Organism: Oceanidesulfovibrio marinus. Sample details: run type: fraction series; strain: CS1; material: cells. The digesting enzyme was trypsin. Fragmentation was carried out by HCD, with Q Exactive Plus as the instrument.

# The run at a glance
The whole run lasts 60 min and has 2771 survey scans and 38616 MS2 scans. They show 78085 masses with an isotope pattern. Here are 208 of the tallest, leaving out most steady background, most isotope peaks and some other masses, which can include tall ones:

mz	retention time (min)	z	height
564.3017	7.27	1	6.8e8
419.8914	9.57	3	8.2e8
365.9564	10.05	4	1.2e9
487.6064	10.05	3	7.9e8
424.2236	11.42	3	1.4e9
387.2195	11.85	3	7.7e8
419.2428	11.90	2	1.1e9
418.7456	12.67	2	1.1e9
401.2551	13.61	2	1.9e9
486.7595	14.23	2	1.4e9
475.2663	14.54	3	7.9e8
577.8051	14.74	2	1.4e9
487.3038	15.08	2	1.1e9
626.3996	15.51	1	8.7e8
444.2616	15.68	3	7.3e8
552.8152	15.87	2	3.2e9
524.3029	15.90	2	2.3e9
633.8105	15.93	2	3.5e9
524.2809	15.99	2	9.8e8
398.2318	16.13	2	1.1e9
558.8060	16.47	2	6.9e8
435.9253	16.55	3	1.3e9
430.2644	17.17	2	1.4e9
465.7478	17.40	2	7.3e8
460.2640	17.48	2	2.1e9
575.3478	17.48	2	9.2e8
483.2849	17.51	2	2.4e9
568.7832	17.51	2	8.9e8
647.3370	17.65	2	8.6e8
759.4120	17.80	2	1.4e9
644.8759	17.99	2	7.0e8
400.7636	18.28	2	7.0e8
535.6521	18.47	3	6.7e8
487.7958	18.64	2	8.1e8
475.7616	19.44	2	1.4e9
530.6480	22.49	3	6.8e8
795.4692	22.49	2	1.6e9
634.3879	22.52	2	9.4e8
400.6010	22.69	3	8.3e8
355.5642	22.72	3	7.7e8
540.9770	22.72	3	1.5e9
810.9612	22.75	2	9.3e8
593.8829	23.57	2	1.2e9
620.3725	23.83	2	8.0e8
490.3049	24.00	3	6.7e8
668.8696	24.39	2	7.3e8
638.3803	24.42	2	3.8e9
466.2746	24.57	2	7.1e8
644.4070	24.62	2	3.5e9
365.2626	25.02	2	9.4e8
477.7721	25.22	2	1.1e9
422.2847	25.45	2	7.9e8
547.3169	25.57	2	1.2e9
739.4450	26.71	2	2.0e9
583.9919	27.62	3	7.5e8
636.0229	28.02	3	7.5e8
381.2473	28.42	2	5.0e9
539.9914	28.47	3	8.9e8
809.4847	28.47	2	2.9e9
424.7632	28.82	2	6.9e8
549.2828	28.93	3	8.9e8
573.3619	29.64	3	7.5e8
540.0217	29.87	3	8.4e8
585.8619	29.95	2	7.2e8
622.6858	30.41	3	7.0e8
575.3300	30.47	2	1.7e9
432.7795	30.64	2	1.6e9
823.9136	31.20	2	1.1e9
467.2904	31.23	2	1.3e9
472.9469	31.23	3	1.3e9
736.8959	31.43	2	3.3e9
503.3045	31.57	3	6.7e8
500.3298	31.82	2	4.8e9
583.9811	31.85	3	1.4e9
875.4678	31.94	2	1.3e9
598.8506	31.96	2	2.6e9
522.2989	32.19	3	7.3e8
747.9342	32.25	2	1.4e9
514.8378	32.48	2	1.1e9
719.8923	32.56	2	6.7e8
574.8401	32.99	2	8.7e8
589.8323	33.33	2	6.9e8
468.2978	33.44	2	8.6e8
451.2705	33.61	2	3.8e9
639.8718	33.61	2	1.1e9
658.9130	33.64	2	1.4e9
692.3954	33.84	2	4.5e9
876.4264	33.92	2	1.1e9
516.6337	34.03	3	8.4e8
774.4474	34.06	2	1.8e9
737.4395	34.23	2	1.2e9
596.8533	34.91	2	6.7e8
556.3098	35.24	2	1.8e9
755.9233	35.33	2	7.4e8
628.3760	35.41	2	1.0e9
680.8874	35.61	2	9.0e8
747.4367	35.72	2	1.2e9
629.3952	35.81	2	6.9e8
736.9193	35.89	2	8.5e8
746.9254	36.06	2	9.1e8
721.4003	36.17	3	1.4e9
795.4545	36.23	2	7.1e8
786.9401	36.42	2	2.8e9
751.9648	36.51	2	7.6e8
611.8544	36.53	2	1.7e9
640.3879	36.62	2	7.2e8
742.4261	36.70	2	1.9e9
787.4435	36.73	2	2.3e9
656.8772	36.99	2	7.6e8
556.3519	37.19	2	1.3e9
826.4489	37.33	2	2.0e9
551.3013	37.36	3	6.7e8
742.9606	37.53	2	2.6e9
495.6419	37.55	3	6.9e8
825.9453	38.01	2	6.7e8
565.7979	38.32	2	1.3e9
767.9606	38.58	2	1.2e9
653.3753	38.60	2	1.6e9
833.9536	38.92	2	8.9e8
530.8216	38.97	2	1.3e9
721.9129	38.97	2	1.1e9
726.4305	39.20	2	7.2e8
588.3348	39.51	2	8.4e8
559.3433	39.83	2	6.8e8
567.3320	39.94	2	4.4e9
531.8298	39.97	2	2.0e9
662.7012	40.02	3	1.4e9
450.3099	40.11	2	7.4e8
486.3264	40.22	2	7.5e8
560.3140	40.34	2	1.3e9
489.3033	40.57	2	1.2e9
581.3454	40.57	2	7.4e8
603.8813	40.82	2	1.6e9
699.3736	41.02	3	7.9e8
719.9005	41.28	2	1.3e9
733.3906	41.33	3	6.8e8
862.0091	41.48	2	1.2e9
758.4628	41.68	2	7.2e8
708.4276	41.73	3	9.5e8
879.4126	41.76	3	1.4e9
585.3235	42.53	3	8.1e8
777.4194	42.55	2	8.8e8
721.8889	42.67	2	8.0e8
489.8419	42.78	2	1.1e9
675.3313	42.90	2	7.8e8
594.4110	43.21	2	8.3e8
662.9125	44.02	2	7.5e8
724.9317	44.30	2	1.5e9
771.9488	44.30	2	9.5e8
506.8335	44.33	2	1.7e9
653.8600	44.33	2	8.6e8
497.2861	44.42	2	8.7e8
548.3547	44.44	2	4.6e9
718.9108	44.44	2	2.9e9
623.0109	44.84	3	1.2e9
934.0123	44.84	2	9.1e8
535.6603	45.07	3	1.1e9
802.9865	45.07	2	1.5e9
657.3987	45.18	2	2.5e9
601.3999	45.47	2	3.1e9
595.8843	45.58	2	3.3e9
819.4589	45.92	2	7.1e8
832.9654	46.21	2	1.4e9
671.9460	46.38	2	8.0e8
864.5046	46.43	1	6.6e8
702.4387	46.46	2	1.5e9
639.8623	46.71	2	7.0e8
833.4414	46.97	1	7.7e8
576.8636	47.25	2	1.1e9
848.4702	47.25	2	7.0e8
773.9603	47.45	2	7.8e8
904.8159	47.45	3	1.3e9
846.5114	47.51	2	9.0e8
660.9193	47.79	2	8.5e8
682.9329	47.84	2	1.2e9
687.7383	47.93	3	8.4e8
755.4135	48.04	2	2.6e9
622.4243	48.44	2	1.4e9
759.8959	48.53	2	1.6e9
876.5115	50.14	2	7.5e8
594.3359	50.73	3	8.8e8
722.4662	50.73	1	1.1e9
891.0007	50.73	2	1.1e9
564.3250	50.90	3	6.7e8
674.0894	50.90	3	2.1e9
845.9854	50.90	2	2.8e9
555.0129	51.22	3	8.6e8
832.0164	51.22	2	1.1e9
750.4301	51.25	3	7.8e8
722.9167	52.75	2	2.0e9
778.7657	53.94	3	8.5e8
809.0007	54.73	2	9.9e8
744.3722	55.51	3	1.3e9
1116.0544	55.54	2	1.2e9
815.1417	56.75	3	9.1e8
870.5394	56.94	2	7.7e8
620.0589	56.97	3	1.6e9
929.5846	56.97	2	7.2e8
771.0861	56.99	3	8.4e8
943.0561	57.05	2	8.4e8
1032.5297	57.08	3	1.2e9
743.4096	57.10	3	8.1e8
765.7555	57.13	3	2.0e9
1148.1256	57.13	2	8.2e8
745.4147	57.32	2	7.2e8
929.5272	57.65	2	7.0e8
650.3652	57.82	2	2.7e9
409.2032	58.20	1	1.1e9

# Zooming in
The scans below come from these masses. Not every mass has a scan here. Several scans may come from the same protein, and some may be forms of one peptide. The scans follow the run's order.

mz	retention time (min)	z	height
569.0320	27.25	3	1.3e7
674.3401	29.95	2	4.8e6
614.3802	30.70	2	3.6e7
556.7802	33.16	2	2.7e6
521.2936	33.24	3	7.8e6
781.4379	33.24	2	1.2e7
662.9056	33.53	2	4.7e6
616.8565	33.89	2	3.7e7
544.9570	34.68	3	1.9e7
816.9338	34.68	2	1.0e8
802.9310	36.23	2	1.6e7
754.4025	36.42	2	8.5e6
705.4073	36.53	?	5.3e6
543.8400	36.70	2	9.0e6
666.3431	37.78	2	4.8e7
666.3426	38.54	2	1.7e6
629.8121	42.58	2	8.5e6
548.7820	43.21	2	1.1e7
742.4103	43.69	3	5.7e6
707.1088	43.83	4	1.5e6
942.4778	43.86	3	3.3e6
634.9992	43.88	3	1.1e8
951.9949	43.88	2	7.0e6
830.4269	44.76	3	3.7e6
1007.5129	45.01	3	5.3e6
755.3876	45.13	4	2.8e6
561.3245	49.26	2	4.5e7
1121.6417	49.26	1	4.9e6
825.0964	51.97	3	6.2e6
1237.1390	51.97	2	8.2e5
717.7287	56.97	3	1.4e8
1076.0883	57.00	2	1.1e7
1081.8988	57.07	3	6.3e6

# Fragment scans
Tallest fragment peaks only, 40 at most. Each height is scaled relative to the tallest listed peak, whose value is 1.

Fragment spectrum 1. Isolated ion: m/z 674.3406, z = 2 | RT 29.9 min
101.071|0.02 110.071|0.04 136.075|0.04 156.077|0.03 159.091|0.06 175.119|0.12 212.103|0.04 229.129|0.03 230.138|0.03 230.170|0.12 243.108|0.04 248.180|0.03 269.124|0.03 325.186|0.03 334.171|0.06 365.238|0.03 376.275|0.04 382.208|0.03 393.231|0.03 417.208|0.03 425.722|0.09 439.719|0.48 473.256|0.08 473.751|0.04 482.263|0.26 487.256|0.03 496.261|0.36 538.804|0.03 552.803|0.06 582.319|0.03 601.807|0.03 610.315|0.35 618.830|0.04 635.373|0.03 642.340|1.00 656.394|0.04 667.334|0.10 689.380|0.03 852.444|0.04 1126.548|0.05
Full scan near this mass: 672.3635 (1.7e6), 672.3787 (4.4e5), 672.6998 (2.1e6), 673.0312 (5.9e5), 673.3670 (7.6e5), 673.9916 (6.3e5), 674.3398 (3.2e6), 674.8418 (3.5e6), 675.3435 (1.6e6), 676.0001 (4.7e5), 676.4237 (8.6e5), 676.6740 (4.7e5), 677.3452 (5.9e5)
Ions assigned: 175.119 -> y1 +R, 393.231 -> b1 +(tmt)-Y, 229.129 -> y2-NH3, 689.380 -> b4-CH4SO, 852.444 -> b5-CH4SO, 365.238 -> a1, 642.340 -> prec-CH4SO(2+), 136.075 -> imm(Y), 159.091 -> imm(W), 230.170 -> cleaved tag
Proposed sequence: (tmt)-YNM(ox)VYWAR 90%
Source protein: CBS domain-containing protein (DQK91_10005, A0A6P1ZHV5)

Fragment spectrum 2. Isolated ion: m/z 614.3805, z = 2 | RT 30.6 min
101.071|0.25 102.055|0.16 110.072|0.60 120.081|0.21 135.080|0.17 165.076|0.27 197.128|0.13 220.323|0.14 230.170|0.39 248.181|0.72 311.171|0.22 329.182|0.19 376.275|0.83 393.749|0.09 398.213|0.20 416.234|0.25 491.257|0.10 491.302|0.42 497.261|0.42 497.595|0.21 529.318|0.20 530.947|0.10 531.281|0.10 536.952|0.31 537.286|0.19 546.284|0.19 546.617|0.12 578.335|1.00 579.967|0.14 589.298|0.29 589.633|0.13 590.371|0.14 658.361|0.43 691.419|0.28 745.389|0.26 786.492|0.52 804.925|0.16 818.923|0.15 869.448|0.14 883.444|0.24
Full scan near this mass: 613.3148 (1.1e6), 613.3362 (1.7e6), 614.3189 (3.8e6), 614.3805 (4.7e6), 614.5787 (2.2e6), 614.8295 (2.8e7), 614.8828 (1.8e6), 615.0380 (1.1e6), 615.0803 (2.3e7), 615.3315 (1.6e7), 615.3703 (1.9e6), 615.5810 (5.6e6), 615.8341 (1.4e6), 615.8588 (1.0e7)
Ions assigned: 376.275 -> y1 +K(tmt), 491.302 -> y2 +D, 590.371 -> y3 +V, 786.492 -> y5 +PV, 393.749 -> y5(2+), 329.182 -> b3 +ISQ, 311.171 -> b3-H2O, 101.071 -> imm(Q), 230.170 -> cleaved tag
Proposed sequence: ISQLPVVDK(tmt) 99%
Source protein: CBS domain-containing protein (DQK91_10005, A0A6P1ZHV5)

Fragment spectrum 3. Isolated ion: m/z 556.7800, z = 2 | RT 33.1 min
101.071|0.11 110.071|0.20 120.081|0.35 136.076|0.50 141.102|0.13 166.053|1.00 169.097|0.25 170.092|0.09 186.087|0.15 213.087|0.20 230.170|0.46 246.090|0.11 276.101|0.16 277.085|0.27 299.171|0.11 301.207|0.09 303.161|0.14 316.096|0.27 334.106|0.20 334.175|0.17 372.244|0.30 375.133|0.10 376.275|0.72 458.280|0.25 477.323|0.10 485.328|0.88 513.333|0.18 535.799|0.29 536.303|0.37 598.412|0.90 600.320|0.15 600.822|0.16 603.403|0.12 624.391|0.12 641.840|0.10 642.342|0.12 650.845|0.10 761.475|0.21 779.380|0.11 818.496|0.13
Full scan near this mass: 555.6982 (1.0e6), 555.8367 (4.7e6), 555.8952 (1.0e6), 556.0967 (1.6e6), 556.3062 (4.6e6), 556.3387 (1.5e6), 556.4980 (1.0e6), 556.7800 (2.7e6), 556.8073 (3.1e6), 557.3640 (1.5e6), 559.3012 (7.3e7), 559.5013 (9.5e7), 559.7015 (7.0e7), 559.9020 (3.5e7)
Ions assigned: none made
Proposed sequence: no reliable match

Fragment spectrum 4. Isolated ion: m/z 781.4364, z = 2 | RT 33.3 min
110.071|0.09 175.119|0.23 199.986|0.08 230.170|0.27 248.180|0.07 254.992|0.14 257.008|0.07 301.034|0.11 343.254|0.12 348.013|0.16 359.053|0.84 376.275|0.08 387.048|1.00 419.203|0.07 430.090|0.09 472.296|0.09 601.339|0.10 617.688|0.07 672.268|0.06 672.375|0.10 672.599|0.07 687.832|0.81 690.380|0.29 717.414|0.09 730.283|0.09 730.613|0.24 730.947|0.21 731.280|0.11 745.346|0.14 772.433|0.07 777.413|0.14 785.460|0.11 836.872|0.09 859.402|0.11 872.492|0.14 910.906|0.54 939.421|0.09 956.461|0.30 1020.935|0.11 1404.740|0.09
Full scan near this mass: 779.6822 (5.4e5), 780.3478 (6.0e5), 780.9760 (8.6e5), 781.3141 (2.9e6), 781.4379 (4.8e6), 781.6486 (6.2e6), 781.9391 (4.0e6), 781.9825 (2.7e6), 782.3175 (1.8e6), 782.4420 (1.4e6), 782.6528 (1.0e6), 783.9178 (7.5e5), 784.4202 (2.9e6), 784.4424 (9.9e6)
Ions assigned: 376.275 -> y1 +K(tmt), 690.380 -> y4 +PGC(cam), 777.413 -> y5 +S, 343.254 -> b1 +(tmt)-L, 472.296 -> b2 +E, 601.339 -> b3 +E, 672.375 -> b4 +A, 785.460 -> b5 +L, 872.492 -> b6 +S, 772.433 -> prec-H2O(2+), 230.170 -> cleaved tag
Proposed sequence: (tmt)-LEEALSPGC(cam)K(tmt) 99%
Source protein: Glycosyltransferase RgtA/B/C/D-like domain-containing protein (E8L03_15705, A0ABX6NJH2)

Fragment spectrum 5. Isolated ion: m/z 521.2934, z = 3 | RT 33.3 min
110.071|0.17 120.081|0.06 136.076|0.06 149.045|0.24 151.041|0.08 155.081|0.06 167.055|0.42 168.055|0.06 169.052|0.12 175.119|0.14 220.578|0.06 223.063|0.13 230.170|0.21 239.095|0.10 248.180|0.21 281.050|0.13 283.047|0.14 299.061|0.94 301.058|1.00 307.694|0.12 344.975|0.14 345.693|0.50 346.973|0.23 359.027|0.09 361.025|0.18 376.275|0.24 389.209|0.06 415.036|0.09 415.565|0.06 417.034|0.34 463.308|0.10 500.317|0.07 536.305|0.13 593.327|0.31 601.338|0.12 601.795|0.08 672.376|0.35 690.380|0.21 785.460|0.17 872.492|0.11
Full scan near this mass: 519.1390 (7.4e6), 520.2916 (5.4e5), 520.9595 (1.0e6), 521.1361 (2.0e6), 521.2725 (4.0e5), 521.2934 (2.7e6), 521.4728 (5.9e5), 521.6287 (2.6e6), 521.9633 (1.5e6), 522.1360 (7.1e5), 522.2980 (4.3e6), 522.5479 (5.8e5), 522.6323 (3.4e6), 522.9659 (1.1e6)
Same neutral mass as scan 4, at another charge and at about the same time. The peaks in common include that scan's b3, b4, b5, b6, y1 and y4.
Ions assigned: 376.275 -> y1 +K(tmt), 536.305 -> y2 +C(cam), 593.327 -> y3 +G, 690.380 -> y4 +P, 345.693 -> y4(2+), 389.209 -> y5(2+) +S, 601.338 -> b3 +(tmt)-LEE, 672.376 -> b4 +A, 785.460 -> b5 +L, 872.492 -> b6 +S, 601.795 -> y9-NH3(2+), 230.170 -> cleaved tag
Proposed sequence: (tmt)-LEEALSPGC(cam)K(tmt) 99%
Source protein: Glycosyltransferase RgtA/B/C/D-like domain-containing protein (E8L03_15705, A0ABX6NJH2)

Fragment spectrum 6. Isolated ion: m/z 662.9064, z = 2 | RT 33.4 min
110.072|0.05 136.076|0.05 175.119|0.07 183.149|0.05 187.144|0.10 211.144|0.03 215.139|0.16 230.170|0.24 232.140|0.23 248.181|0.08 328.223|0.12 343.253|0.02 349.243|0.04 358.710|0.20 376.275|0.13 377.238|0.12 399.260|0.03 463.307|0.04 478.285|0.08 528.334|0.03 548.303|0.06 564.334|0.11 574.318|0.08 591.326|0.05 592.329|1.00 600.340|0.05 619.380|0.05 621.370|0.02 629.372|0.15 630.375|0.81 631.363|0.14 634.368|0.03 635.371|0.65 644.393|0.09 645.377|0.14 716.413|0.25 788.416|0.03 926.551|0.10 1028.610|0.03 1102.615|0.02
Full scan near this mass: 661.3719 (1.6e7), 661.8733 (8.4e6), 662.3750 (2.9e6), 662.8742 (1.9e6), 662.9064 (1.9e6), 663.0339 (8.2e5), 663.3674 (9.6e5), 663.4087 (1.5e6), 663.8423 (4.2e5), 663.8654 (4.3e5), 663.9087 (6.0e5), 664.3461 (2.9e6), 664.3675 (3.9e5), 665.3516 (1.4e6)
Ions assigned: 376.275 -> y1 +K(tmt), 716.413 -> y4 +PQD, 926.551 -> y6 +PI, 215.139 -> b2 +TI, 328.223 -> b3 +L, 399.260 -> b4 +A, 187.144 -> a2, 230.170 -> cleaved tag
Proposed sequence: TILAPIPQDK(tmt) 99%
Source protein: ABC transporter substrate-binding protein (E8L03_20295, A0ABX6NM38)

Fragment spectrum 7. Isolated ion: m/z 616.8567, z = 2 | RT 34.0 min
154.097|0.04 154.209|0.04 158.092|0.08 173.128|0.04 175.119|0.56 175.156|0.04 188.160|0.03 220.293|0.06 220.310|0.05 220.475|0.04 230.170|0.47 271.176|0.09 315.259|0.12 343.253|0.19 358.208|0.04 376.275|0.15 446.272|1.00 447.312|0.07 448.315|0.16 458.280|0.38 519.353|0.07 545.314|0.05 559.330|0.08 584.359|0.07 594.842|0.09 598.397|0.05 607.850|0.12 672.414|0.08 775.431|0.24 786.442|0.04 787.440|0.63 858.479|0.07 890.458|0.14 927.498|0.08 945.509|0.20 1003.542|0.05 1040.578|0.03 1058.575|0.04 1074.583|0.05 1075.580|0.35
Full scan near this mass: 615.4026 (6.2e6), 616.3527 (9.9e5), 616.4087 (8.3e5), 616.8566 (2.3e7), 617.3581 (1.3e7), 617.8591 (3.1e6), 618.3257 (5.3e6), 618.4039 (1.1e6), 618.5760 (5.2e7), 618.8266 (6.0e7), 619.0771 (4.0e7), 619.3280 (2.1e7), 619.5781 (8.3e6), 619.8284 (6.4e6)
Ions assigned: 175.119 -> y1 +R, 446.272 -> y4 +ASI, 775.431 -> y7 +TLD, 890.458 -> y8 +D, 343.253 -> b1 +(tmt)-I, 458.280 -> b2 +D, 559.330 -> b3 +T, 672.414 -> b4 +L, 787.440 -> b5 +D, 858.479 -> b6 +A, 945.509 -> b7 +S, 158.092 -> y1-NH3, 271.176 -> y2-NH3, 358.208 -> y3-NH3, 927.498 -> b7-H2O, 1040.578 -> b8-H2O, 315.259 -> a1, 607.850 -> prec-H2O(2+), 230.170 -> cleaved tag
Proposed sequence: (tmt)-IDTLDASIR 99%
Source protein: ABC transporter substrate-binding protein (E8L03_20295, A0ABX6NM38)

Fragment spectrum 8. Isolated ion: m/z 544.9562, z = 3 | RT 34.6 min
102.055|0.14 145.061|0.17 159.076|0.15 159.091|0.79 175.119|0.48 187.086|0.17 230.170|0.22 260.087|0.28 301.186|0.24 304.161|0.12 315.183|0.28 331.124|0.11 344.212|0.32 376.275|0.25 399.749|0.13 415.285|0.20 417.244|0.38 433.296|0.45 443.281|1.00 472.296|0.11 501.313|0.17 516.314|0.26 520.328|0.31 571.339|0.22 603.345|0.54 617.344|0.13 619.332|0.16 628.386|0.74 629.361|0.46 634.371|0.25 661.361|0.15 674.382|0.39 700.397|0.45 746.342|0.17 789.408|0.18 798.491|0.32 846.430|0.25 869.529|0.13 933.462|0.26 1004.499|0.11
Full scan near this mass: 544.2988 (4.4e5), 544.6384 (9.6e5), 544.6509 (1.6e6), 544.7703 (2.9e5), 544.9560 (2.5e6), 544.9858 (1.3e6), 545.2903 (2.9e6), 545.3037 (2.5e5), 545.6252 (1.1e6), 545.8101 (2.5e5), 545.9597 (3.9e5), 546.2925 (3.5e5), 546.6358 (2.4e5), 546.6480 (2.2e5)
Ions assigned: 175.119 -> y1 +R, 304.161 -> y2 +E, 417.244 -> y3 +L, 516.314 -> y4 +V, 603.345 -> y5 +S, 674.382 -> y6 +A, 789.408 -> y7 +D, 846.430 -> y8 +G, 933.462 -> y9 +S, 1004.499 -> y10 +A, 344.212 -> b1 +(tmt)-N, 443.281 -> b2 +V, 629.361 -> b3 +W, 700.397 -> b4 +A, 415.285 -> a2, 145.061 -> SG internal, 159.076 -> AS internal, 260.087 -> SGD internal, 331.124 -> ASGD internal, 102.055 -> imm(E), 159.091 -> imm(W), 230.170 -> cleaved tag
Proposed sequence: (tmt)-NVWASGDASVLER 99%
Source protein: Curli production assembly/transport component CsgG (E8L03_15730, A0ABX6NI27)

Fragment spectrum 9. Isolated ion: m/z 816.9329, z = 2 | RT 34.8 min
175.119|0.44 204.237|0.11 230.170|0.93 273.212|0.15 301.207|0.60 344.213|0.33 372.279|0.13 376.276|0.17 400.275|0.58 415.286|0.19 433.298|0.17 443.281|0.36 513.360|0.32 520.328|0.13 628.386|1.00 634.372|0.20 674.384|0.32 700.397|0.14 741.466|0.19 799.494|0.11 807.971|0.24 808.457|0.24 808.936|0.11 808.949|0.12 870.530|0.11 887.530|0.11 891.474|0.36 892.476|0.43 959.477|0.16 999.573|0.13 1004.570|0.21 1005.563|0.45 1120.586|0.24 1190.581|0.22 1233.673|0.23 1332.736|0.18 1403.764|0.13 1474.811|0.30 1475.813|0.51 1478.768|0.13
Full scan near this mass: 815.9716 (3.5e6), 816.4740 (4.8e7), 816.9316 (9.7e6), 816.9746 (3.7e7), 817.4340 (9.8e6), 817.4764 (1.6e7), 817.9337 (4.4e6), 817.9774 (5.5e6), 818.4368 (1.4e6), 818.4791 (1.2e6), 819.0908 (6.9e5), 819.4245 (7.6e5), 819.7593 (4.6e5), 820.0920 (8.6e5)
The same neutral mass as scan 8, at another charge and at about the same time. The peaks in common include scan 8's b1, b2, b4, y1 and y6.
Ions assigned: 175.119 -> y1 +R, 674.384 -> y6, 1190.581 -> y11, 344.213 -> b1 +(tmt)-N, 443.281 -> b2 +V, 700.397 -> b4 +WA, 959.477 -> b7 +SGD, 415.286 -> a2, 230.170 -> cleaved tag
Proposed sequence: (tmt)-NVWASGDASVLER 90%
Source protein: Curli production assembly/transport component CsgG (E8L03_15730, A0ABX6NI27)

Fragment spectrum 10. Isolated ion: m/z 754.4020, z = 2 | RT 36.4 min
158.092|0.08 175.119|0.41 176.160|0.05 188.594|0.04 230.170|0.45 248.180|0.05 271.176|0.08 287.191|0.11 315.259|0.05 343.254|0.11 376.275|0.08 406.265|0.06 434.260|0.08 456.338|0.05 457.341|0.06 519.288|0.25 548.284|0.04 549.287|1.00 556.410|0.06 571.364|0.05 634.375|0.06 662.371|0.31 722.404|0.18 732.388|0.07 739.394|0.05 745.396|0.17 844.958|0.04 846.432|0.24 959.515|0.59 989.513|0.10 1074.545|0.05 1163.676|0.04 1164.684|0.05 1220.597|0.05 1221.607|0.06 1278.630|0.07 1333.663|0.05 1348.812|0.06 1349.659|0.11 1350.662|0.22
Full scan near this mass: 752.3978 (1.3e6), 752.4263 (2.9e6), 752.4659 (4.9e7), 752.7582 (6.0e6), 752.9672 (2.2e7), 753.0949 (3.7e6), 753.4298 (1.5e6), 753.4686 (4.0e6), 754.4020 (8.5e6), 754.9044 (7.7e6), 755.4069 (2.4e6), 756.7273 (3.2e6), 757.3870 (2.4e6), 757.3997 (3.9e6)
Ions assigned: 175.119 -> y1 +R, 519.288 -> y5, 846.432 -> y8 +PTE, 959.515 -> y9 +L, 1074.545 -> y10 +D, 1221.607 -> y11 +F, 287.191 -> b1 +(tmt)-G, 434.260 -> b2 +F, 549.287 -> b3 +D, 662.371 -> b4 +L, 989.513 -> b7 +PTE, 1220.597 -> b10 +SGS, 158.092 -> y1-NH3, 271.176 -> y2-NH3, 406.265 -> a2, 634.375 -> a4, 745.396 -> prec-H2O(2+), 230.170 -> cleaved tag
Proposed sequence: (tmt)-GFDLPTESGSLR 99%
Source protein: CBS domain-containing protein (DQK91_10005, A0A6P1ZHV5)

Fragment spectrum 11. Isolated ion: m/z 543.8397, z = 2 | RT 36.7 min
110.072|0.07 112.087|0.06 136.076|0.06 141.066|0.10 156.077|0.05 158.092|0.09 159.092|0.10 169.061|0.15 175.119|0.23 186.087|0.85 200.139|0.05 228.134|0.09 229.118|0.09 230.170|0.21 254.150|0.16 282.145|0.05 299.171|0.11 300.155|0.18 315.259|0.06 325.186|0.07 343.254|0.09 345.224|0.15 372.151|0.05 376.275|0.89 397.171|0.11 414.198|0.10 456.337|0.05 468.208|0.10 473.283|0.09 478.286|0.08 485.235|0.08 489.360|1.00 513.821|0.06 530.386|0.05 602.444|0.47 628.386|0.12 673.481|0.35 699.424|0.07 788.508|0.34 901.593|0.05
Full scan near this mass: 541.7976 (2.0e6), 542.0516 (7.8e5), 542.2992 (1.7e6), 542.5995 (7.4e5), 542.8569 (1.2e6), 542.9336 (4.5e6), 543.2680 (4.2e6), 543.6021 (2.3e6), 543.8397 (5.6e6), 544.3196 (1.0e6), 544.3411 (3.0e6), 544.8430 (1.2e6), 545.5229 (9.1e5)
Ions assigned: 376.275 -> y1 +K(tmt), 489.360 -> y2 +L, 602.444 -> y3 +L, 673.481 -> y4 +A, 788.508 -> y5 +D, 901.593 -> y6 +L, 186.087 -> b2 +AN, 299.171 -> b3 +L, 414.198 -> b4 +D, 485.235 -> b5 +A, 169.061 -> b2-NH3, 282.145 -> b3-NH3, 397.171 -> b4-NH3, 468.208 -> b5-NH3, 158.092 -> a2, 200.139 -> NL-CO internal, 228.134 -> NL internal, 229.118 -> LD internal, 300.155 -> LDA internal, 230.170 -> cleaved tag
Proposed sequence: ANLDALLK(tmt) 99%
Source protein: ABC transporter substrate-binding protein (E8L03_20295, A0ABX6NM38)

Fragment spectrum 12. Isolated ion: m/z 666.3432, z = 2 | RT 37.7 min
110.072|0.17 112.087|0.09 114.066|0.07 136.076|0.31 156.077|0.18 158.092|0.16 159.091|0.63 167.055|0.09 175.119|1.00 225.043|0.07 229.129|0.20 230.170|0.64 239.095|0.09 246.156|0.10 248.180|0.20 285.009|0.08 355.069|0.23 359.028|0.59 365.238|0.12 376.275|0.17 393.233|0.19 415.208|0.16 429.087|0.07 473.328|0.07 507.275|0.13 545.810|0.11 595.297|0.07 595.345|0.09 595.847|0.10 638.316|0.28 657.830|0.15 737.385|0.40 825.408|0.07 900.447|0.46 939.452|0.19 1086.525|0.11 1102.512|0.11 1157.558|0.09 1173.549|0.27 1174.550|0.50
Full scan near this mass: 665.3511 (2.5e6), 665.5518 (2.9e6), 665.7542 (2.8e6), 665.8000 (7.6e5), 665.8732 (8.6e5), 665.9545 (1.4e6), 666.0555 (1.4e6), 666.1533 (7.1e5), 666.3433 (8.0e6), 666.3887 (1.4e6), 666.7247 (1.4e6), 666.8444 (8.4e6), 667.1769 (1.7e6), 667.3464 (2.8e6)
Ions assigned: 175.119 -> y1 +R, 246.156 -> y2 +A, 595.297 -> y4 +YW, 825.408 -> y6 +MV, 939.452 -> y7 +N, 393.233 -> b1 +(tmt)-Y, 507.275 -> b2 +N, 638.316 -> b3 +M, 737.385 -> b4 +V, 900.447 -> b5 +Y, 1086.525 -> b6 +W, 1157.558 -> b7 +A, 158.092 -> y1-NH3, 229.129 -> y2-NH3, 415.208 -> y3-NH3, 365.238 -> a1, 657.830 -> prec-NH3(2+), 112.087 -> imm(R-NH3), 136.076 -> imm(Y), 159.091 -> imm(W), 230.170 -> cleaved tag
Proposed sequence: (tmt)-YNMVYWAR 99%
Source protein: CBS domain-containing protein (DQK91_10005, A0A6P1ZHV5)

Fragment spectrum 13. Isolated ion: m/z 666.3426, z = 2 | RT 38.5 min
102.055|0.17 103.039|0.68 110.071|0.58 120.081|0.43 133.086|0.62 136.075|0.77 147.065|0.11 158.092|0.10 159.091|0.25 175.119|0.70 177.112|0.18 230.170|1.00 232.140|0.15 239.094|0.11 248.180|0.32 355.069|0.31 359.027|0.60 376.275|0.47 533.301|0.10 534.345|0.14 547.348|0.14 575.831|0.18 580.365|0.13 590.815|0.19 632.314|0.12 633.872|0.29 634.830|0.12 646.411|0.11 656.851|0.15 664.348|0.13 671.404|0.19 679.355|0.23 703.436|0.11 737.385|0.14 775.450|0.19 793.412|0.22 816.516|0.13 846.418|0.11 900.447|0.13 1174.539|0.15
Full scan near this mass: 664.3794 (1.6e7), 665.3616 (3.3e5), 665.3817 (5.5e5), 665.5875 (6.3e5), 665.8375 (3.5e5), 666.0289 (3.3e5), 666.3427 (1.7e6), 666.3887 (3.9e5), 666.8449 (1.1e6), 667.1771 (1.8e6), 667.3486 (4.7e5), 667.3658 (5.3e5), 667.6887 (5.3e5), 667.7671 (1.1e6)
The same precursor as scan 12. Recurring here: that scan's b4, b5 and y1.
Ions assigned: 175.119 -> y1 +R, 737.385 -> b4, 900.447 -> b5 +Y, 158.092 -> y1-NH3, 136.075 -> imm(Y), 159.091 -> imm(W), 230.170 -> cleaved tag
Proposed sequence: (tmt)-YNMVYWAR 90%
Source protein: CBS domain-containing protein (DQK91_10005, A0A6P1ZHV5)

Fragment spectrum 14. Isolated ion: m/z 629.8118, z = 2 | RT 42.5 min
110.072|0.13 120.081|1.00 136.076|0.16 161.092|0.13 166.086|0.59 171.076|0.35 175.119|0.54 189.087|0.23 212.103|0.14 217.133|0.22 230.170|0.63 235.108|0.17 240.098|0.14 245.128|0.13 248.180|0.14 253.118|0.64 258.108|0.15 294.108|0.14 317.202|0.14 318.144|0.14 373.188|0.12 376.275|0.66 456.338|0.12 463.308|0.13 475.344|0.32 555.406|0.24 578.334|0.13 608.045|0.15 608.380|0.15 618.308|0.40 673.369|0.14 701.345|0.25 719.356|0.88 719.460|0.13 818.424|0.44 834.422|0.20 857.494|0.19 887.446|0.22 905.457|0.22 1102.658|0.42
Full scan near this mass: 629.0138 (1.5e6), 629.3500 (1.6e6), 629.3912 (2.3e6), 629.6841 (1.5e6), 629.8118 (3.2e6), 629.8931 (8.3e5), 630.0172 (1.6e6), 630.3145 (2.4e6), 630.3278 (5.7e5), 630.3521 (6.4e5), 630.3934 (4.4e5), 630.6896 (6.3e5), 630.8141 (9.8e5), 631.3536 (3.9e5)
Ions assigned: 166.086 -> y1 +F, 253.118 -> y2 +S, 618.308 -> b3 +(tmt)-WSD, 719.356 -> b4 +T, 818.424 -> b5 +V, 905.457 -> b6 +S, 235.108 -> y2-H2O, 701.345 -> b4-H2O, 887.446 -> b6-H2O, 161.092 -> ST-CO internal, 171.076 -> ST-H2O internal, 189.087 -> ST internal, 120.081 -> imm(F), 230.170 -> cleaved tag
Proposed sequence: (tmt)-WSDTVSTSF 98%
Source protein: Curli production assembly/transport component CsgG (E8L03_15730, A0ABX6NI27)

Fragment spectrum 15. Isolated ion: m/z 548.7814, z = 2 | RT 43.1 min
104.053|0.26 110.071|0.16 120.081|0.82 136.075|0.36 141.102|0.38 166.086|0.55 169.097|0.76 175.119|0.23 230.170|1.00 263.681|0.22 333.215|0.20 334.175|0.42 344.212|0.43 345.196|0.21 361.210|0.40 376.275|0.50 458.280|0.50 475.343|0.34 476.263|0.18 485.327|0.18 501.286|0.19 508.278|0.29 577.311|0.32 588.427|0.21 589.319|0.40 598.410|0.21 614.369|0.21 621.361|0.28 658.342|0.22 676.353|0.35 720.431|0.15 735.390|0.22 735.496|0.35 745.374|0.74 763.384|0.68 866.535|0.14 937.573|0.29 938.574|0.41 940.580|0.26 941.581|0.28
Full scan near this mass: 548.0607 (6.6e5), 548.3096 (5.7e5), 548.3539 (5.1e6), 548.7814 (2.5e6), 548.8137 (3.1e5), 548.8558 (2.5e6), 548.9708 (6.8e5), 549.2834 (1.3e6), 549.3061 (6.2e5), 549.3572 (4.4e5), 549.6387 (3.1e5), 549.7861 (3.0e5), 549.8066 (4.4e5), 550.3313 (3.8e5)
Ions assigned: 166.086 -> y1 +F, 334.175 -> y3 +PA, 345.196 -> b1 +(tmt)-D, 458.280 -> b2 +I, 589.319 -> b3 +M, 676.353 -> b4 +S, 763.384 -> b5 +S, 658.342 -> b4-H2O, 745.374 -> b5-H2O, 735.390 -> a5, 104.053 -> imm(M), 120.081 -> imm(F), 230.170 -> cleaved tag
Proposed sequence: (tmt)-DIMSSPAF 99%
Source protein: CBS domain-containing protein (DQK91_10005, A0A6P1ZHV5)

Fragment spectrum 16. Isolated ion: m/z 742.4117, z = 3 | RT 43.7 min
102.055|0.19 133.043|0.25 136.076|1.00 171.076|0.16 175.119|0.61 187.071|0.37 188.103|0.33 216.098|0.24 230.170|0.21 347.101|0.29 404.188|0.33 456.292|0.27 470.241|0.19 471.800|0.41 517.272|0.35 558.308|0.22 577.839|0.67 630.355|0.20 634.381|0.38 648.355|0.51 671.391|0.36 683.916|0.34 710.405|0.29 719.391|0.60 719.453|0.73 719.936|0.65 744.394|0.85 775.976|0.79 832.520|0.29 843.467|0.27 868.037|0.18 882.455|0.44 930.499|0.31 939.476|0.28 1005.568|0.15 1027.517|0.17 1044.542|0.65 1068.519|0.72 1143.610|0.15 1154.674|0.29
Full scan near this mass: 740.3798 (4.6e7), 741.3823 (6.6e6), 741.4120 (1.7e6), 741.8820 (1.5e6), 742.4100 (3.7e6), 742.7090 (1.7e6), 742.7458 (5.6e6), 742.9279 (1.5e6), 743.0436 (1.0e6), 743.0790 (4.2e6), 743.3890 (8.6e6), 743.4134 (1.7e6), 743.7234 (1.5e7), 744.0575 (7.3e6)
Ions assigned: 175.119 -> y1 +R, 456.292 -> y4 +PAL, 471.800 -> y6(2+) +K(tmt)E, 1154.674 -> y8 +PD, 577.839 -> y8(2+), 634.381 -> y9(2+) +L, 683.916 -> y10(2+) +V, 775.976 -> y12(2+) +IA, 832.520 -> y13(2+) +L, 868.037 -> y14(2+) +A, 1005.568 -> y16(2+) +C(cam)D, 216.098 -> b2 +NT, 188.103 -> a2, 347.101 -> C(cam)DA internal, 102.055 -> imm(E), 133.043 -> imm(C(cam)), 230.170 -> cleaved tag
Proposed sequence: NTC(cam)DALIAVLPDK(tmt)EPALR 99%
Source protein: ABC transporter substrate-binding protein (E8L03_20295, A0ABX6NM38)

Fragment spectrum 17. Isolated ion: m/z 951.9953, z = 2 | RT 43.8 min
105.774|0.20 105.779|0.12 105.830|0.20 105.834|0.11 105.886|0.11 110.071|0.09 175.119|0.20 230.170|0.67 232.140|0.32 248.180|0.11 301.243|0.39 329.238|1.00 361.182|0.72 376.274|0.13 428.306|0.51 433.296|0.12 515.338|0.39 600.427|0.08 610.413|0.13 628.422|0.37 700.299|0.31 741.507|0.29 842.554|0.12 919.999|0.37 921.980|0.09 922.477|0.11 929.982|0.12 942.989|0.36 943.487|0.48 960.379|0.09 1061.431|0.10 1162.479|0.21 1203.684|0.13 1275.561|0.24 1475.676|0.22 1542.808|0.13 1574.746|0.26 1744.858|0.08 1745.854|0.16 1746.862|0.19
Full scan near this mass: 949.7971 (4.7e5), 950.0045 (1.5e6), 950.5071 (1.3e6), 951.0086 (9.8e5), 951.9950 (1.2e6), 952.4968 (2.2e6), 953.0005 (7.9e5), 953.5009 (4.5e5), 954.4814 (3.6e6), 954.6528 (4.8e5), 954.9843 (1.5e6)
Ions assigned: 175.119 -> y1 +R, 232.140 -> y2 +G, 361.182 -> y3 +E, 700.299 -> y6 +HSD, 960.379 -> y8 +ME, 1061.431 -> y9 +T, 1162.479 -> y10 +T, 1275.561 -> y11 +L, 1475.676 -> y13 +SI, 1574.746 -> y14 +V, 329.238 -> b1 +(tmt)-V, 428.306 -> b2 +V, 515.338 -> b3 +S, 628.422 -> b4 +I, 741.507 -> b5 +L, 842.554 -> b6 +T, 1203.684 -> b9 +TME, 1542.808 -> b12 +HSD, 610.413 -> b4-H2O, 301.243 -> a1, 600.427 -> a4, 942.989 -> prec-H2O(2+), 943.487 -> prec-NH3(2+), 110.071 -> imm(H), 230.170 -> cleaved tag
Proposed sequence: (tmt)-VVSILTTMEHSDEGR 99%
Source protein: CBS domain-containing protein (DQK91_10005, A0A6P1ZHV5)

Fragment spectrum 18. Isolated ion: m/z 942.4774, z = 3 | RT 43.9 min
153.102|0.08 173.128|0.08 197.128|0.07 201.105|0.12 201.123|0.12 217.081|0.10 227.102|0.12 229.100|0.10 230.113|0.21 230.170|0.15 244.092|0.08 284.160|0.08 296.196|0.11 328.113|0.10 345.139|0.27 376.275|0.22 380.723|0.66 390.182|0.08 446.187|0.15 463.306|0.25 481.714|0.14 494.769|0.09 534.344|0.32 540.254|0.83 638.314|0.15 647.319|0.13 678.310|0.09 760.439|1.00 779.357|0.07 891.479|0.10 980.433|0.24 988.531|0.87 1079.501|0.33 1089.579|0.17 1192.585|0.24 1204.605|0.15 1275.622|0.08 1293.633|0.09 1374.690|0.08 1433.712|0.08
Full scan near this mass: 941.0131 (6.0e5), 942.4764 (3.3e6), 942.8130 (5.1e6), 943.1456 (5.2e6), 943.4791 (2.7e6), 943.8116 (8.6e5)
Ions assigned: 376.275 -> y1 +K(tmt), 463.306 -> y2 +S, 534.344 -> y3 +A, 760.439 -> y5 +PE, 380.723 -> y5(2+), 891.479 -> y6 +M, 988.531 -> y7 +P, 494.769 -> y7(2+), 1089.579 -> y8 +T, 1204.605 -> y9 +D, 1433.712 -> y11 +TQ, 678.310 -> b3 +(tmt)-DWM(ox), 779.357 -> b4 +T, 980.433 -> b6 +SN, 1079.501 -> b7 +V, 1192.585 -> b8 +I, 1293.633 -> b9 +T, 1275.622 -> b9-H2O, 1374.690 -> b10-H2O, 173.128 -> TV-CO internal, 201.105 -> PM-CO internal, 201.123 -> TV internal, 217.081 -> DT internal, 227.102 -> PE internal, 229.100 -> PM internal, 230.113 -> TQ internal, 244.092 -> QD internal, 345.139 -> TQD internal, 446.187 -> TQDT internal, 230.170 -> cleaved tag
Proposed sequence: (tmt)-DWM(ox)TSNVITVTQDTPMPEASK(tmt) 99%
Source protein: CBS domain-containing protein (DQK91_10005, A0A6P1ZHV5)

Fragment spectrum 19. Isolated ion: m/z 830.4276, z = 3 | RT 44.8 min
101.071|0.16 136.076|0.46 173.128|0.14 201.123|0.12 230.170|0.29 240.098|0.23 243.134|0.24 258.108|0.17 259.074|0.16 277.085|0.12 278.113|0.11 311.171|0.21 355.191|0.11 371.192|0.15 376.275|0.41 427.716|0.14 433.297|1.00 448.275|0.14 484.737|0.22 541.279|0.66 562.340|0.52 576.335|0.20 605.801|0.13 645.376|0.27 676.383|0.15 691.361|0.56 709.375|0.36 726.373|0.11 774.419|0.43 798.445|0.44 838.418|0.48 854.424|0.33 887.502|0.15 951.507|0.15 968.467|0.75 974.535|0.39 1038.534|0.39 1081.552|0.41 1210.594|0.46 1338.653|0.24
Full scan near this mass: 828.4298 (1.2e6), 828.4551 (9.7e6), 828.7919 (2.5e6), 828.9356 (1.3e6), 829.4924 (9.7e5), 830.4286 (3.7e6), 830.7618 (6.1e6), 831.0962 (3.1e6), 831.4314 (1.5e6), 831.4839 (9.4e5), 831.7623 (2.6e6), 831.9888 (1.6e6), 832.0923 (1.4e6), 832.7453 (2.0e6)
Ions assigned: 376.275 -> y1 +K(tmt), 433.297 -> y2 +G, 562.340 -> y3 +E, 709.375 -> y4 +M(ox), 355.191 -> y4(2+), 838.418 -> y5 +E, 951.507 -> y6 +I, 1038.534 -> y7 +S, 448.275 -> b2 +(tmt)-FA, 576.335 -> b3 +Q, 691.361 -> b4 +D, 854.424 -> b5 +Y, 968.467 -> b6 +N, 1081.552 -> b7 +L, 1210.594 -> b8 +E, 1338.653 -> b9 +Q, 645.376 -> y4-CH4SO, 774.419 -> y5-CH4SO, 887.502 -> y6-CH4SO, 974.535 -> y7-CH4SO, 173.128 -> IS-CO internal, 201.123 -> IS internal, 240.098 -> EQ-H2O internal, 243.134 -> LE internal, 258.108 -> EQ internal, 259.074 -> EM(ox)-H2O internal, 277.085 -> EM(ox) internal, 278.113 -> YN internal, 371.192 -> LEQ internal, 101.071 -> imm(Q), 136.076 -> imm(Y), 230.170 -> cleaved tag
Proposed sequence: (tmt)-FAQDYNLEQISIEM(ox)EGK(tmt) 99%
Source protein: ABC transporter substrate-binding protein (E8L03_20295, A0ABX6NM38)

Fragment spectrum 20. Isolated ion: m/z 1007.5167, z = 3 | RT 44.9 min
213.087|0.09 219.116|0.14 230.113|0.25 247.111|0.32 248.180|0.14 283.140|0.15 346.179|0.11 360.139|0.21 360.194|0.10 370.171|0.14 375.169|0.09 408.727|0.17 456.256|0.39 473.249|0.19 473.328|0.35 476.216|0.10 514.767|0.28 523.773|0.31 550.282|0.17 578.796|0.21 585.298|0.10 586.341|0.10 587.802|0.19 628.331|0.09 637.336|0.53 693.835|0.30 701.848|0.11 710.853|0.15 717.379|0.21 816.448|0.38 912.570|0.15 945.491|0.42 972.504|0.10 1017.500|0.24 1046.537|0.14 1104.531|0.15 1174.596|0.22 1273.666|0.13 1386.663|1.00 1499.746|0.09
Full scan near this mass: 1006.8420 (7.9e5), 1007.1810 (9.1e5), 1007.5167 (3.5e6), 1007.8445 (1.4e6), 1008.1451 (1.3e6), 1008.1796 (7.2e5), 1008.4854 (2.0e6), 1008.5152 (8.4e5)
Ions assigned: 456.256 -> y4, 585.298 -> y5 +E, 1017.500 -> y9, 1104.531 -> y10 +S, 1386.663 -> y13 +PGQ, 693.835 -> y13(2+), 1499.746 -> y14 +L, 586.341 -> b4, 717.379 -> b5 +M, 816.448 -> b6 +V, 945.491 -> b7 +E, 1046.537 -> b8 +T, 1174.596 -> b9 +Q, 1273.666 -> b10 +V, 219.116 -> VM(ox)-CO internal, 230.113 -> TQ internal, 247.111 -> VM(ox) internal, 283.140 -> PGQ internal, 346.179 -> VM(ox)V internal, 360.194 -> M(ox)VL internal, 370.171 -> PGQS internal, 375.169 -> QVM(ox) internal, 476.216 -> TQVM(ox) internal
Proposed sequence: (tmt)-IAGDMVETQVM(ox)VLPGQSPATYEPSPR isolated at M+2 99%
Source protein: ABC transporter substrate-binding protein (E8L03_20295, A0ABX6NM38)

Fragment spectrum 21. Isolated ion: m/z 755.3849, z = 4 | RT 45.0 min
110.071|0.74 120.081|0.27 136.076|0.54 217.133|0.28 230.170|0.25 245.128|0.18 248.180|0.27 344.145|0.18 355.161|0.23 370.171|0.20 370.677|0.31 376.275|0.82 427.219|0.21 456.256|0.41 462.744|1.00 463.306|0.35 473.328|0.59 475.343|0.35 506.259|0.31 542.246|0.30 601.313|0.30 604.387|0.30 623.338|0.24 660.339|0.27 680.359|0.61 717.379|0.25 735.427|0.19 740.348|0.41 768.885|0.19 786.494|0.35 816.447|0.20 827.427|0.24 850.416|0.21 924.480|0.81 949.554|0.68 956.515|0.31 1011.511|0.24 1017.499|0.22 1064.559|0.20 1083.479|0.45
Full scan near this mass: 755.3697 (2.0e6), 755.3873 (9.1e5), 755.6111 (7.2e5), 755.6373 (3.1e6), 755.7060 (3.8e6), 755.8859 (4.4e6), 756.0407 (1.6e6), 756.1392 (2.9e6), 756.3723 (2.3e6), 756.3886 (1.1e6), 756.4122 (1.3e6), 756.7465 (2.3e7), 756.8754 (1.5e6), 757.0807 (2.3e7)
Ions assigned: 456.256 -> y4, 1017.499 -> y9, 717.379 -> b5, 816.447 -> b6 +V, 136.076 -> imm(Y), 230.170 -> cleaved tag
Proposed sequence: (tmt)-IAGDMVETQVM(ox)VLPGQSPATYEPSPR 60%; another sequence or form 40%
Source protein: ABC transporter substrate-binding protein (E8L03_20295, A0ABX6NM38), if the peptide is right

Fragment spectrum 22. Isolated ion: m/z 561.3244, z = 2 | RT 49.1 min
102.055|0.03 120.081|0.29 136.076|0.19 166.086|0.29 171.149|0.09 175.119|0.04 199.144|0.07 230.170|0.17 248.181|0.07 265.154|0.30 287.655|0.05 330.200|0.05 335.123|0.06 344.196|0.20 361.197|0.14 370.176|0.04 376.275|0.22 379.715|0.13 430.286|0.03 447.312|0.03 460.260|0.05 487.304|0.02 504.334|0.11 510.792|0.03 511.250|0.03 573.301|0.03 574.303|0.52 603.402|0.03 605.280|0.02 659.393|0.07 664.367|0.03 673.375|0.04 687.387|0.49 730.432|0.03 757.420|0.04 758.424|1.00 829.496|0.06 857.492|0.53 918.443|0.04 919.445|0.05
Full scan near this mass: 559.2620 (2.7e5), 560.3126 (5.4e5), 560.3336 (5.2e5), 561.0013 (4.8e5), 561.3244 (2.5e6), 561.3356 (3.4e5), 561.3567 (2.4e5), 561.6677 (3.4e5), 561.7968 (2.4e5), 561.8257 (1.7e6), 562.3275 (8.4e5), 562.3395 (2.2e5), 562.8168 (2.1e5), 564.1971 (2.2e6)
Ions assigned: 166.086 -> y1 +F, 265.154 -> y2 +V, 460.260 -> b2 +(tmt)-TE, 574.303 -> b3 +N, 687.387 -> b4 +I, 758.424 -> b5 +A, 857.492 -> b6 +V, 659.393 -> a4, 730.432 -> a5, 829.496 -> a6, 171.149 -> VV-CO internal, 199.144 -> VV internal, 102.055 -> imm(E), 120.081 -> imm(F), 230.170 -> cleaved tag
Proposed sequence: (tmt)-TENIAVVF 99%
Source protein: ABC transporter substrate-binding protein (E8L03_20295, A0ABX6NM38)

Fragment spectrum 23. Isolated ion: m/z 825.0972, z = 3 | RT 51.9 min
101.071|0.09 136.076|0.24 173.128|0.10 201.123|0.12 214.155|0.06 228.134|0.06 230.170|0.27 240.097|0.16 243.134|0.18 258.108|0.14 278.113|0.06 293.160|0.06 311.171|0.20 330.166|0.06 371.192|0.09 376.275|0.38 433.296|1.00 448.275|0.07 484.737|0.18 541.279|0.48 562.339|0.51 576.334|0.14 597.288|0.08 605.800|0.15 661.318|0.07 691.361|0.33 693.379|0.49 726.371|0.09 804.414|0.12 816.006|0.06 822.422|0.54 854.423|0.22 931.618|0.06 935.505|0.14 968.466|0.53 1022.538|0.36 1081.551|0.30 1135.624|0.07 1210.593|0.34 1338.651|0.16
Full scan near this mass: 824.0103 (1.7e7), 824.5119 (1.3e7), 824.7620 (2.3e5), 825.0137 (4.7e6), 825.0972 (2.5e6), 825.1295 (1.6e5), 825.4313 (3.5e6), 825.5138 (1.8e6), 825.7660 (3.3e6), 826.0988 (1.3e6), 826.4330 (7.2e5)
Compared with scan 19, this peptide measures about 15.99 Da lighter. The peaks in common include that scan's b5, b6, b7, b8, b9, y1, y2 and y3. Moved by the same mass: that scan's y4 to 693.379, y5 to 822.422, y6 to 935.505, y7 to 1022.538.
Ions assigned: 376.275 -> y1 +K(tmt), 433.296 -> y2 +G, 562.339 -> y3 +E, 693.379 -> y4 +M, 822.422 -> y5 +E, 935.505 -> y6 +I, 1022.538 -> y7 +S, 1135.624 -> y8 +I, 448.275 -> b2 +(tmt)-FA, 576.334 -> b3 +Q, 691.361 -> b4 +D, 854.423 -> b5 +Y, 968.466 -> b6 +N, 1081.551 -> b7 +L, 1210.593 -> b8 +E, 1338.651 -> b9 +Q, 804.414 -> y5-H2O, 173.128 -> IS-CO internal, 201.123 -> IS internal, 228.134 -> NL internal, 240.097 -> EQ-H2O internal, 243.134 -> LE internal, 258.108 -> EQ internal, 278.113 -> YN internal, 330.166 -> SIE internal, 371.192 -> LEQ internal, 101.071 -> imm(Q), 136.076 -> imm(Y), 230.170 -> cleaved tag
Proposed sequence: (tmt)-FAQDYNLEQISIEMEGK(tmt) 99%
Source protein: ABC transporter substrate-binding protein (E8L03_20295, A0ABX6NM38)

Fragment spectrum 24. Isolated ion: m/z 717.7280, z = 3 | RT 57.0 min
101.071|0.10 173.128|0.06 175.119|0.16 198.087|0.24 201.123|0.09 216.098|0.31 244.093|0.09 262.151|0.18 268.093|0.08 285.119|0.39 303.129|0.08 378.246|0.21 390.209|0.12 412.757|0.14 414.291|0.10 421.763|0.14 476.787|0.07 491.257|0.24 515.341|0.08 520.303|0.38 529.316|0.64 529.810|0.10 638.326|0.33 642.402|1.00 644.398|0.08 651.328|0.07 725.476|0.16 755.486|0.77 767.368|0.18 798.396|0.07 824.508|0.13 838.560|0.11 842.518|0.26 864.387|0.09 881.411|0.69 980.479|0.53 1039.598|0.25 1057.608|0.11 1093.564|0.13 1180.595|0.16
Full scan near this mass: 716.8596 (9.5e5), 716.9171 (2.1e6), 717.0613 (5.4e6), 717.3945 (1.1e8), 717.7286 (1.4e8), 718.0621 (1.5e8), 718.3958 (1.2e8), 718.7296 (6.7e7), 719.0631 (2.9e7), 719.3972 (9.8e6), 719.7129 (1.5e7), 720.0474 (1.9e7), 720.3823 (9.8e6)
Ions assigned: 175.119 -> y1 +R, 262.151 -> y2 +S, 390.209 -> y3 +Q, 491.257 -> y4 +T, 638.326 -> y5 +F, 767.368 -> y6 +E, 881.411 -> y7 +N, 980.479 -> y8 +V, 1093.564 -> y9 +L, 1180.595 -> y10 +S, 414.291 -> b2 +(tmt)-AI, 529.316 -> b3 +D, 642.402 -> b4 +L, 755.486 -> b5 +L, 842.518 -> b6 +S, 1057.608 -> b8 +QS, 864.387 -> y7-NH3, 824.508 -> b6-H2O, 1039.598 -> b8-H2O, 173.128 -> LS-CO internal, 198.087 -> SQ-H2O internal, 201.123 -> LS internal, 216.098 -> SQ internal, 244.093 -> NE internal, 285.119 -> SQS-H2O internal, 303.129 -> SQS internal, 101.071 -> imm(Q)
Proposed sequence: (tmt)-AIDLLSQSLVNEFTQSR isolated at M+1 99%
Source protein: Curli production assembly/transport component CsgG (E8L03_15730, A0ABX6NI27)

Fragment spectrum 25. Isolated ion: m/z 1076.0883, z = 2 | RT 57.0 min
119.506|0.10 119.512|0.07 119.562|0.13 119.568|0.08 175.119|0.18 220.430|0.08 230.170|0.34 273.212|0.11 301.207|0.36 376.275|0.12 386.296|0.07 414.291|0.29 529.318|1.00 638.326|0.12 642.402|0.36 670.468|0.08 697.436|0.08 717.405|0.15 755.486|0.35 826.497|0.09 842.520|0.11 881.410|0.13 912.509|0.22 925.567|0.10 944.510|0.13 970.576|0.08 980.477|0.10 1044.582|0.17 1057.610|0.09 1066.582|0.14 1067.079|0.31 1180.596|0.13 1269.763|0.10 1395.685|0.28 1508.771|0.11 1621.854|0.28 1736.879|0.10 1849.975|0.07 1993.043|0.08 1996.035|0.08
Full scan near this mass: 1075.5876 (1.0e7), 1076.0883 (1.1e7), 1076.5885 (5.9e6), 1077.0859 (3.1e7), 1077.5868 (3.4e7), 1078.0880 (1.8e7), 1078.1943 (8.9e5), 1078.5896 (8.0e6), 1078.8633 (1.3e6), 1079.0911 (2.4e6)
Ions assigned: 175.119 -> y1 +R, 638.326 -> y5, 881.410 -> y7 +NE, 980.477 -> y8 +V, 1180.596 -> y10 +SL, 1395.685 -> y12 +SQ, 1508.771 -> y13 +L, 1621.854 -> y14 +L, 1736.879 -> y15 +D, 1849.975 -> y16 +I, 301.207 -> b1 +(tmt)-A, 414.291 -> b2 +I, 529.318 -> b3 +D, 642.402 -> b4 +L, 755.486 -> b5 +L, 842.520 -> b6 +S, 970.576 -> b7 +Q, 1057.610 -> b8 +S, 1269.763 -> b10 +LV, 273.212 -> a1, 386.296 -> a2, 1066.582 -> prec-H2O(2+), 1067.079 -> prec-NH3(2+), 230.170 -> cleaved tag
Proposed sequence: (tmt)-AIDLLSQSLVNEFTQSR isolated at M+1 99%
Source protein: Curli production assembly/transport component CsgG (E8L03_15730, A0ABX6NI27)

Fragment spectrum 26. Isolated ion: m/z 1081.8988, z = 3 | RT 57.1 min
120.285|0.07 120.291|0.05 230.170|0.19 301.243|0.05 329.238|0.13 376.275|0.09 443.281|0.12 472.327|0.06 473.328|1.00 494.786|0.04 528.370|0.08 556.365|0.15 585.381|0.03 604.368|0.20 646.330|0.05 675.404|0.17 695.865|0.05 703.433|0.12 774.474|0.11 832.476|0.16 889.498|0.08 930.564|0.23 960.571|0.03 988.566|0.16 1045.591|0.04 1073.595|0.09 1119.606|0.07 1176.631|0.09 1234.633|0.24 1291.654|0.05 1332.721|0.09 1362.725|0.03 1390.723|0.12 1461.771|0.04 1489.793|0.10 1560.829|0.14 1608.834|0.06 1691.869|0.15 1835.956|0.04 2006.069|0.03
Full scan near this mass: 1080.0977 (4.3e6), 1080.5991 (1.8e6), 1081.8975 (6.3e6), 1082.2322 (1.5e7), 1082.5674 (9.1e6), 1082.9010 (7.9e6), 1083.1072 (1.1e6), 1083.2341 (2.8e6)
Ions assigned: 376.275 -> y1 +K(tmt), 230.170 -> cleaved tag
Proposed sequence: (tmt)-DIM(ox)SSPAFSIAPTDTVESAALFLEEK(tmt) 60%; another sequence or form 40%
Source protein: CBS domain-containing protein (DQK91_10005, A0A6P1ZHV5), if the peptide is right
Another precursor seems to contribute: (tmt)-VNIFEGVMDGVVAMPK(tmt) [z=2] - 443.281 -> b2, 473.328 -> y2, 556.365 -> b3, 604.368 -> y3, 675.404 -> y4, 703.433 -> b4, 774.474 -> y5, 832.476 -> b5, 889.498 -> b6, 930.564 -> y7, 988.566 -> b7, 1045.591 -> y8, 1119.606 -> b8, 1176.631 -> y9, 1234.633 -> b9, 1291.654 -> b10, 1332.721 -> y11, 1390.723 -> b11, 1461.771 -> y12, 1489.793 -> b12, 1560.829 -> b13, 1608.834 -> y13, 1691.869 -> b14, 1835.956 -> y15

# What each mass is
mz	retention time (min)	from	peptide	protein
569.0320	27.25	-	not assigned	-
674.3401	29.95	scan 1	(tmt)-YNM(ox)VYWAR	CBS domain-containing protein (A0A6P1ZHV5)
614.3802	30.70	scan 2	ISQLPVVDK(tmt)	CBS domain-containing protein (A0A6P1ZHV5)
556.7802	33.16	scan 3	not assigned	-
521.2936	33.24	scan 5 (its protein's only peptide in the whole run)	(tmt)-LEEALSPGC(cam)K(tmt)	Glycosyltransferase RgtA/B/C/D-like domain-containing protein (A0ABX6NJH2) (rests on one peptide)
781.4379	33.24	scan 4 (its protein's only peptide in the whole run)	(tmt)-LEEALSPGC(cam)K(tmt)	Glycosyltransferase RgtA/B/C/D-like domain-containing protein (A0ABX6NJH2) (rests on one peptide)
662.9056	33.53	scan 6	TILAPIPQDK(tmt)	ABC transporter substrate-binding protein (A0ABX6NM38)
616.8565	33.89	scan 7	(tmt)-IDTLDASIR	ABC transporter substrate-binding protein (A0ABX6NM38)
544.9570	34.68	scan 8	(tmt)-NVWASGDASVLER	Curli production assembly/transport component CsgG (A0ABX6NI27)
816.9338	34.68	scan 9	(tmt)-NVWASGDASVLER	Curli production assembly/transport component CsgG (A0ABX6NI27)
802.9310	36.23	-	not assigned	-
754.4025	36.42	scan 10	(tmt)-GFDLPTESGSLR	CBS domain-containing protein (A0A6P1ZHV5)
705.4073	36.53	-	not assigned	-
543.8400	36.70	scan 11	ANLDALLK(tmt)	ABC transporter substrate-binding protein (A0ABX6NM38)
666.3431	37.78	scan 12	(tmt)-YNMVYWAR	CBS domain-containing protein (A0A6P1ZHV5)
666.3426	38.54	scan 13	(tmt)-YNMVYWAR	CBS domain-containing protein (A0A6P1ZHV5)
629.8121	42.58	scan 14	(tmt)-WSDTVSTSF	Curli production assembly/transport component CsgG (A0ABX6NI27)
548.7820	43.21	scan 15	(tmt)-DIMSSPAF	CBS domain-containing protein (A0A6P1ZHV5)
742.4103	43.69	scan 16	NTC(cam)DALIAVLPDK(tmt)EPALR	ABC transporter substrate-binding protein (A0ABX6NM38)
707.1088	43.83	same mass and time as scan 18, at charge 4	(tmt)-DWM(ox)TSNVITVTQDTPMPEASK(tmt)	CBS domain-containing protein (A0A6P1ZHV5)
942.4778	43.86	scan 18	(tmt)-DWM(ox)TSNVITVTQDTPMPEASK(tmt)	CBS domain-containing protein (A0A6P1ZHV5)
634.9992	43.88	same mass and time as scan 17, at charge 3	(tmt)-VVSILTTMEHSDEGR	CBS domain-containing protein (A0A6P1ZHV5)
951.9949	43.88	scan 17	(tmt)-VVSILTTMEHSDEGR	CBS domain-containing protein (A0A6P1ZHV5)
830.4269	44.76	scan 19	(tmt)-FAQDYNLEQISIEM(ox)EGK(tmt)	ABC transporter substrate-binding protein (A0ABX6NM38)
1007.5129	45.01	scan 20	(tmt)-IAGDMVETQVM(ox)VLPGQSPATYEPSPR isolated at M+2	ABC transporter substrate-binding protein (A0ABX6NM38)
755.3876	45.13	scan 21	(tmt)-IAGDMVETQVM(ox)VLPGQSPATYEPSPR (uncertain)	ABC transporter substrate-binding protein (A0ABX6NM38), if the peptide is right
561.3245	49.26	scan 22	(tmt)-TENIAVVF	ABC transporter substrate-binding protein (A0ABX6NM38)
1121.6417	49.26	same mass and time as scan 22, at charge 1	(tmt)-TENIAVVF	ABC transporter substrate-binding protein (A0ABX6NM38)
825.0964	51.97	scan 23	(tmt)-FAQDYNLEQISIEMEGK(tmt)	ABC transporter substrate-binding protein (A0ABX6NM38)
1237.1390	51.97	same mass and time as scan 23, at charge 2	(tmt)-FAQDYNLEQISIEMEGK(tmt)	ABC transporter substrate-binding protein (A0ABX6NM38)
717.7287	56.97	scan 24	(tmt)-AIDLLSQSLVNEFTQSR isolated at M+1	Curli production assembly/transport component CsgG (A0ABX6NI27)
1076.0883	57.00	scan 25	(tmt)-AIDLLSQSLVNEFTQSR isolated at M+1	Curli production assembly/transport component CsgG (A0ABX6NI27)
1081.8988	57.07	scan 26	(tmt)-DIM(ox)SSPAFSIAPTDTVESAALFLEEK(tmt) (uncertain)	CBS domain-containing protein (A0A6P1ZHV5), if the peptide is right

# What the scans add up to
- Scans 1, 2, 10, 12, 13, 15, 17 and 18: 6 peptides of CBS domain-containing protein (DQK91_10005, A0A6P1ZHV5). These scans cover residues 5-25, 32-40, 80-87, 146-157, 170-184 and 210-217 of its 224 residues. Scan 26 may belong here too.
- Scans 6, 7, 11, 16, 19, 20, 22 and 23: 7 peptides of ABC transporter substrate-binding protein (E8L03_20295, A0ABX6NM38). These scans cover residues 41-66, 180-205, 207-225, 238-254 and 270-277 of its 325 residues. Scan 21 may belong here too.
- Scans 8, 9, 14, 24 and 25: 3 peptides of Curli production assembly/transport component CsgG (E8L03_15730, A0ABX6NI27). These scans cover residues 162-178, 196-208 and 267-275 of its 424 residues.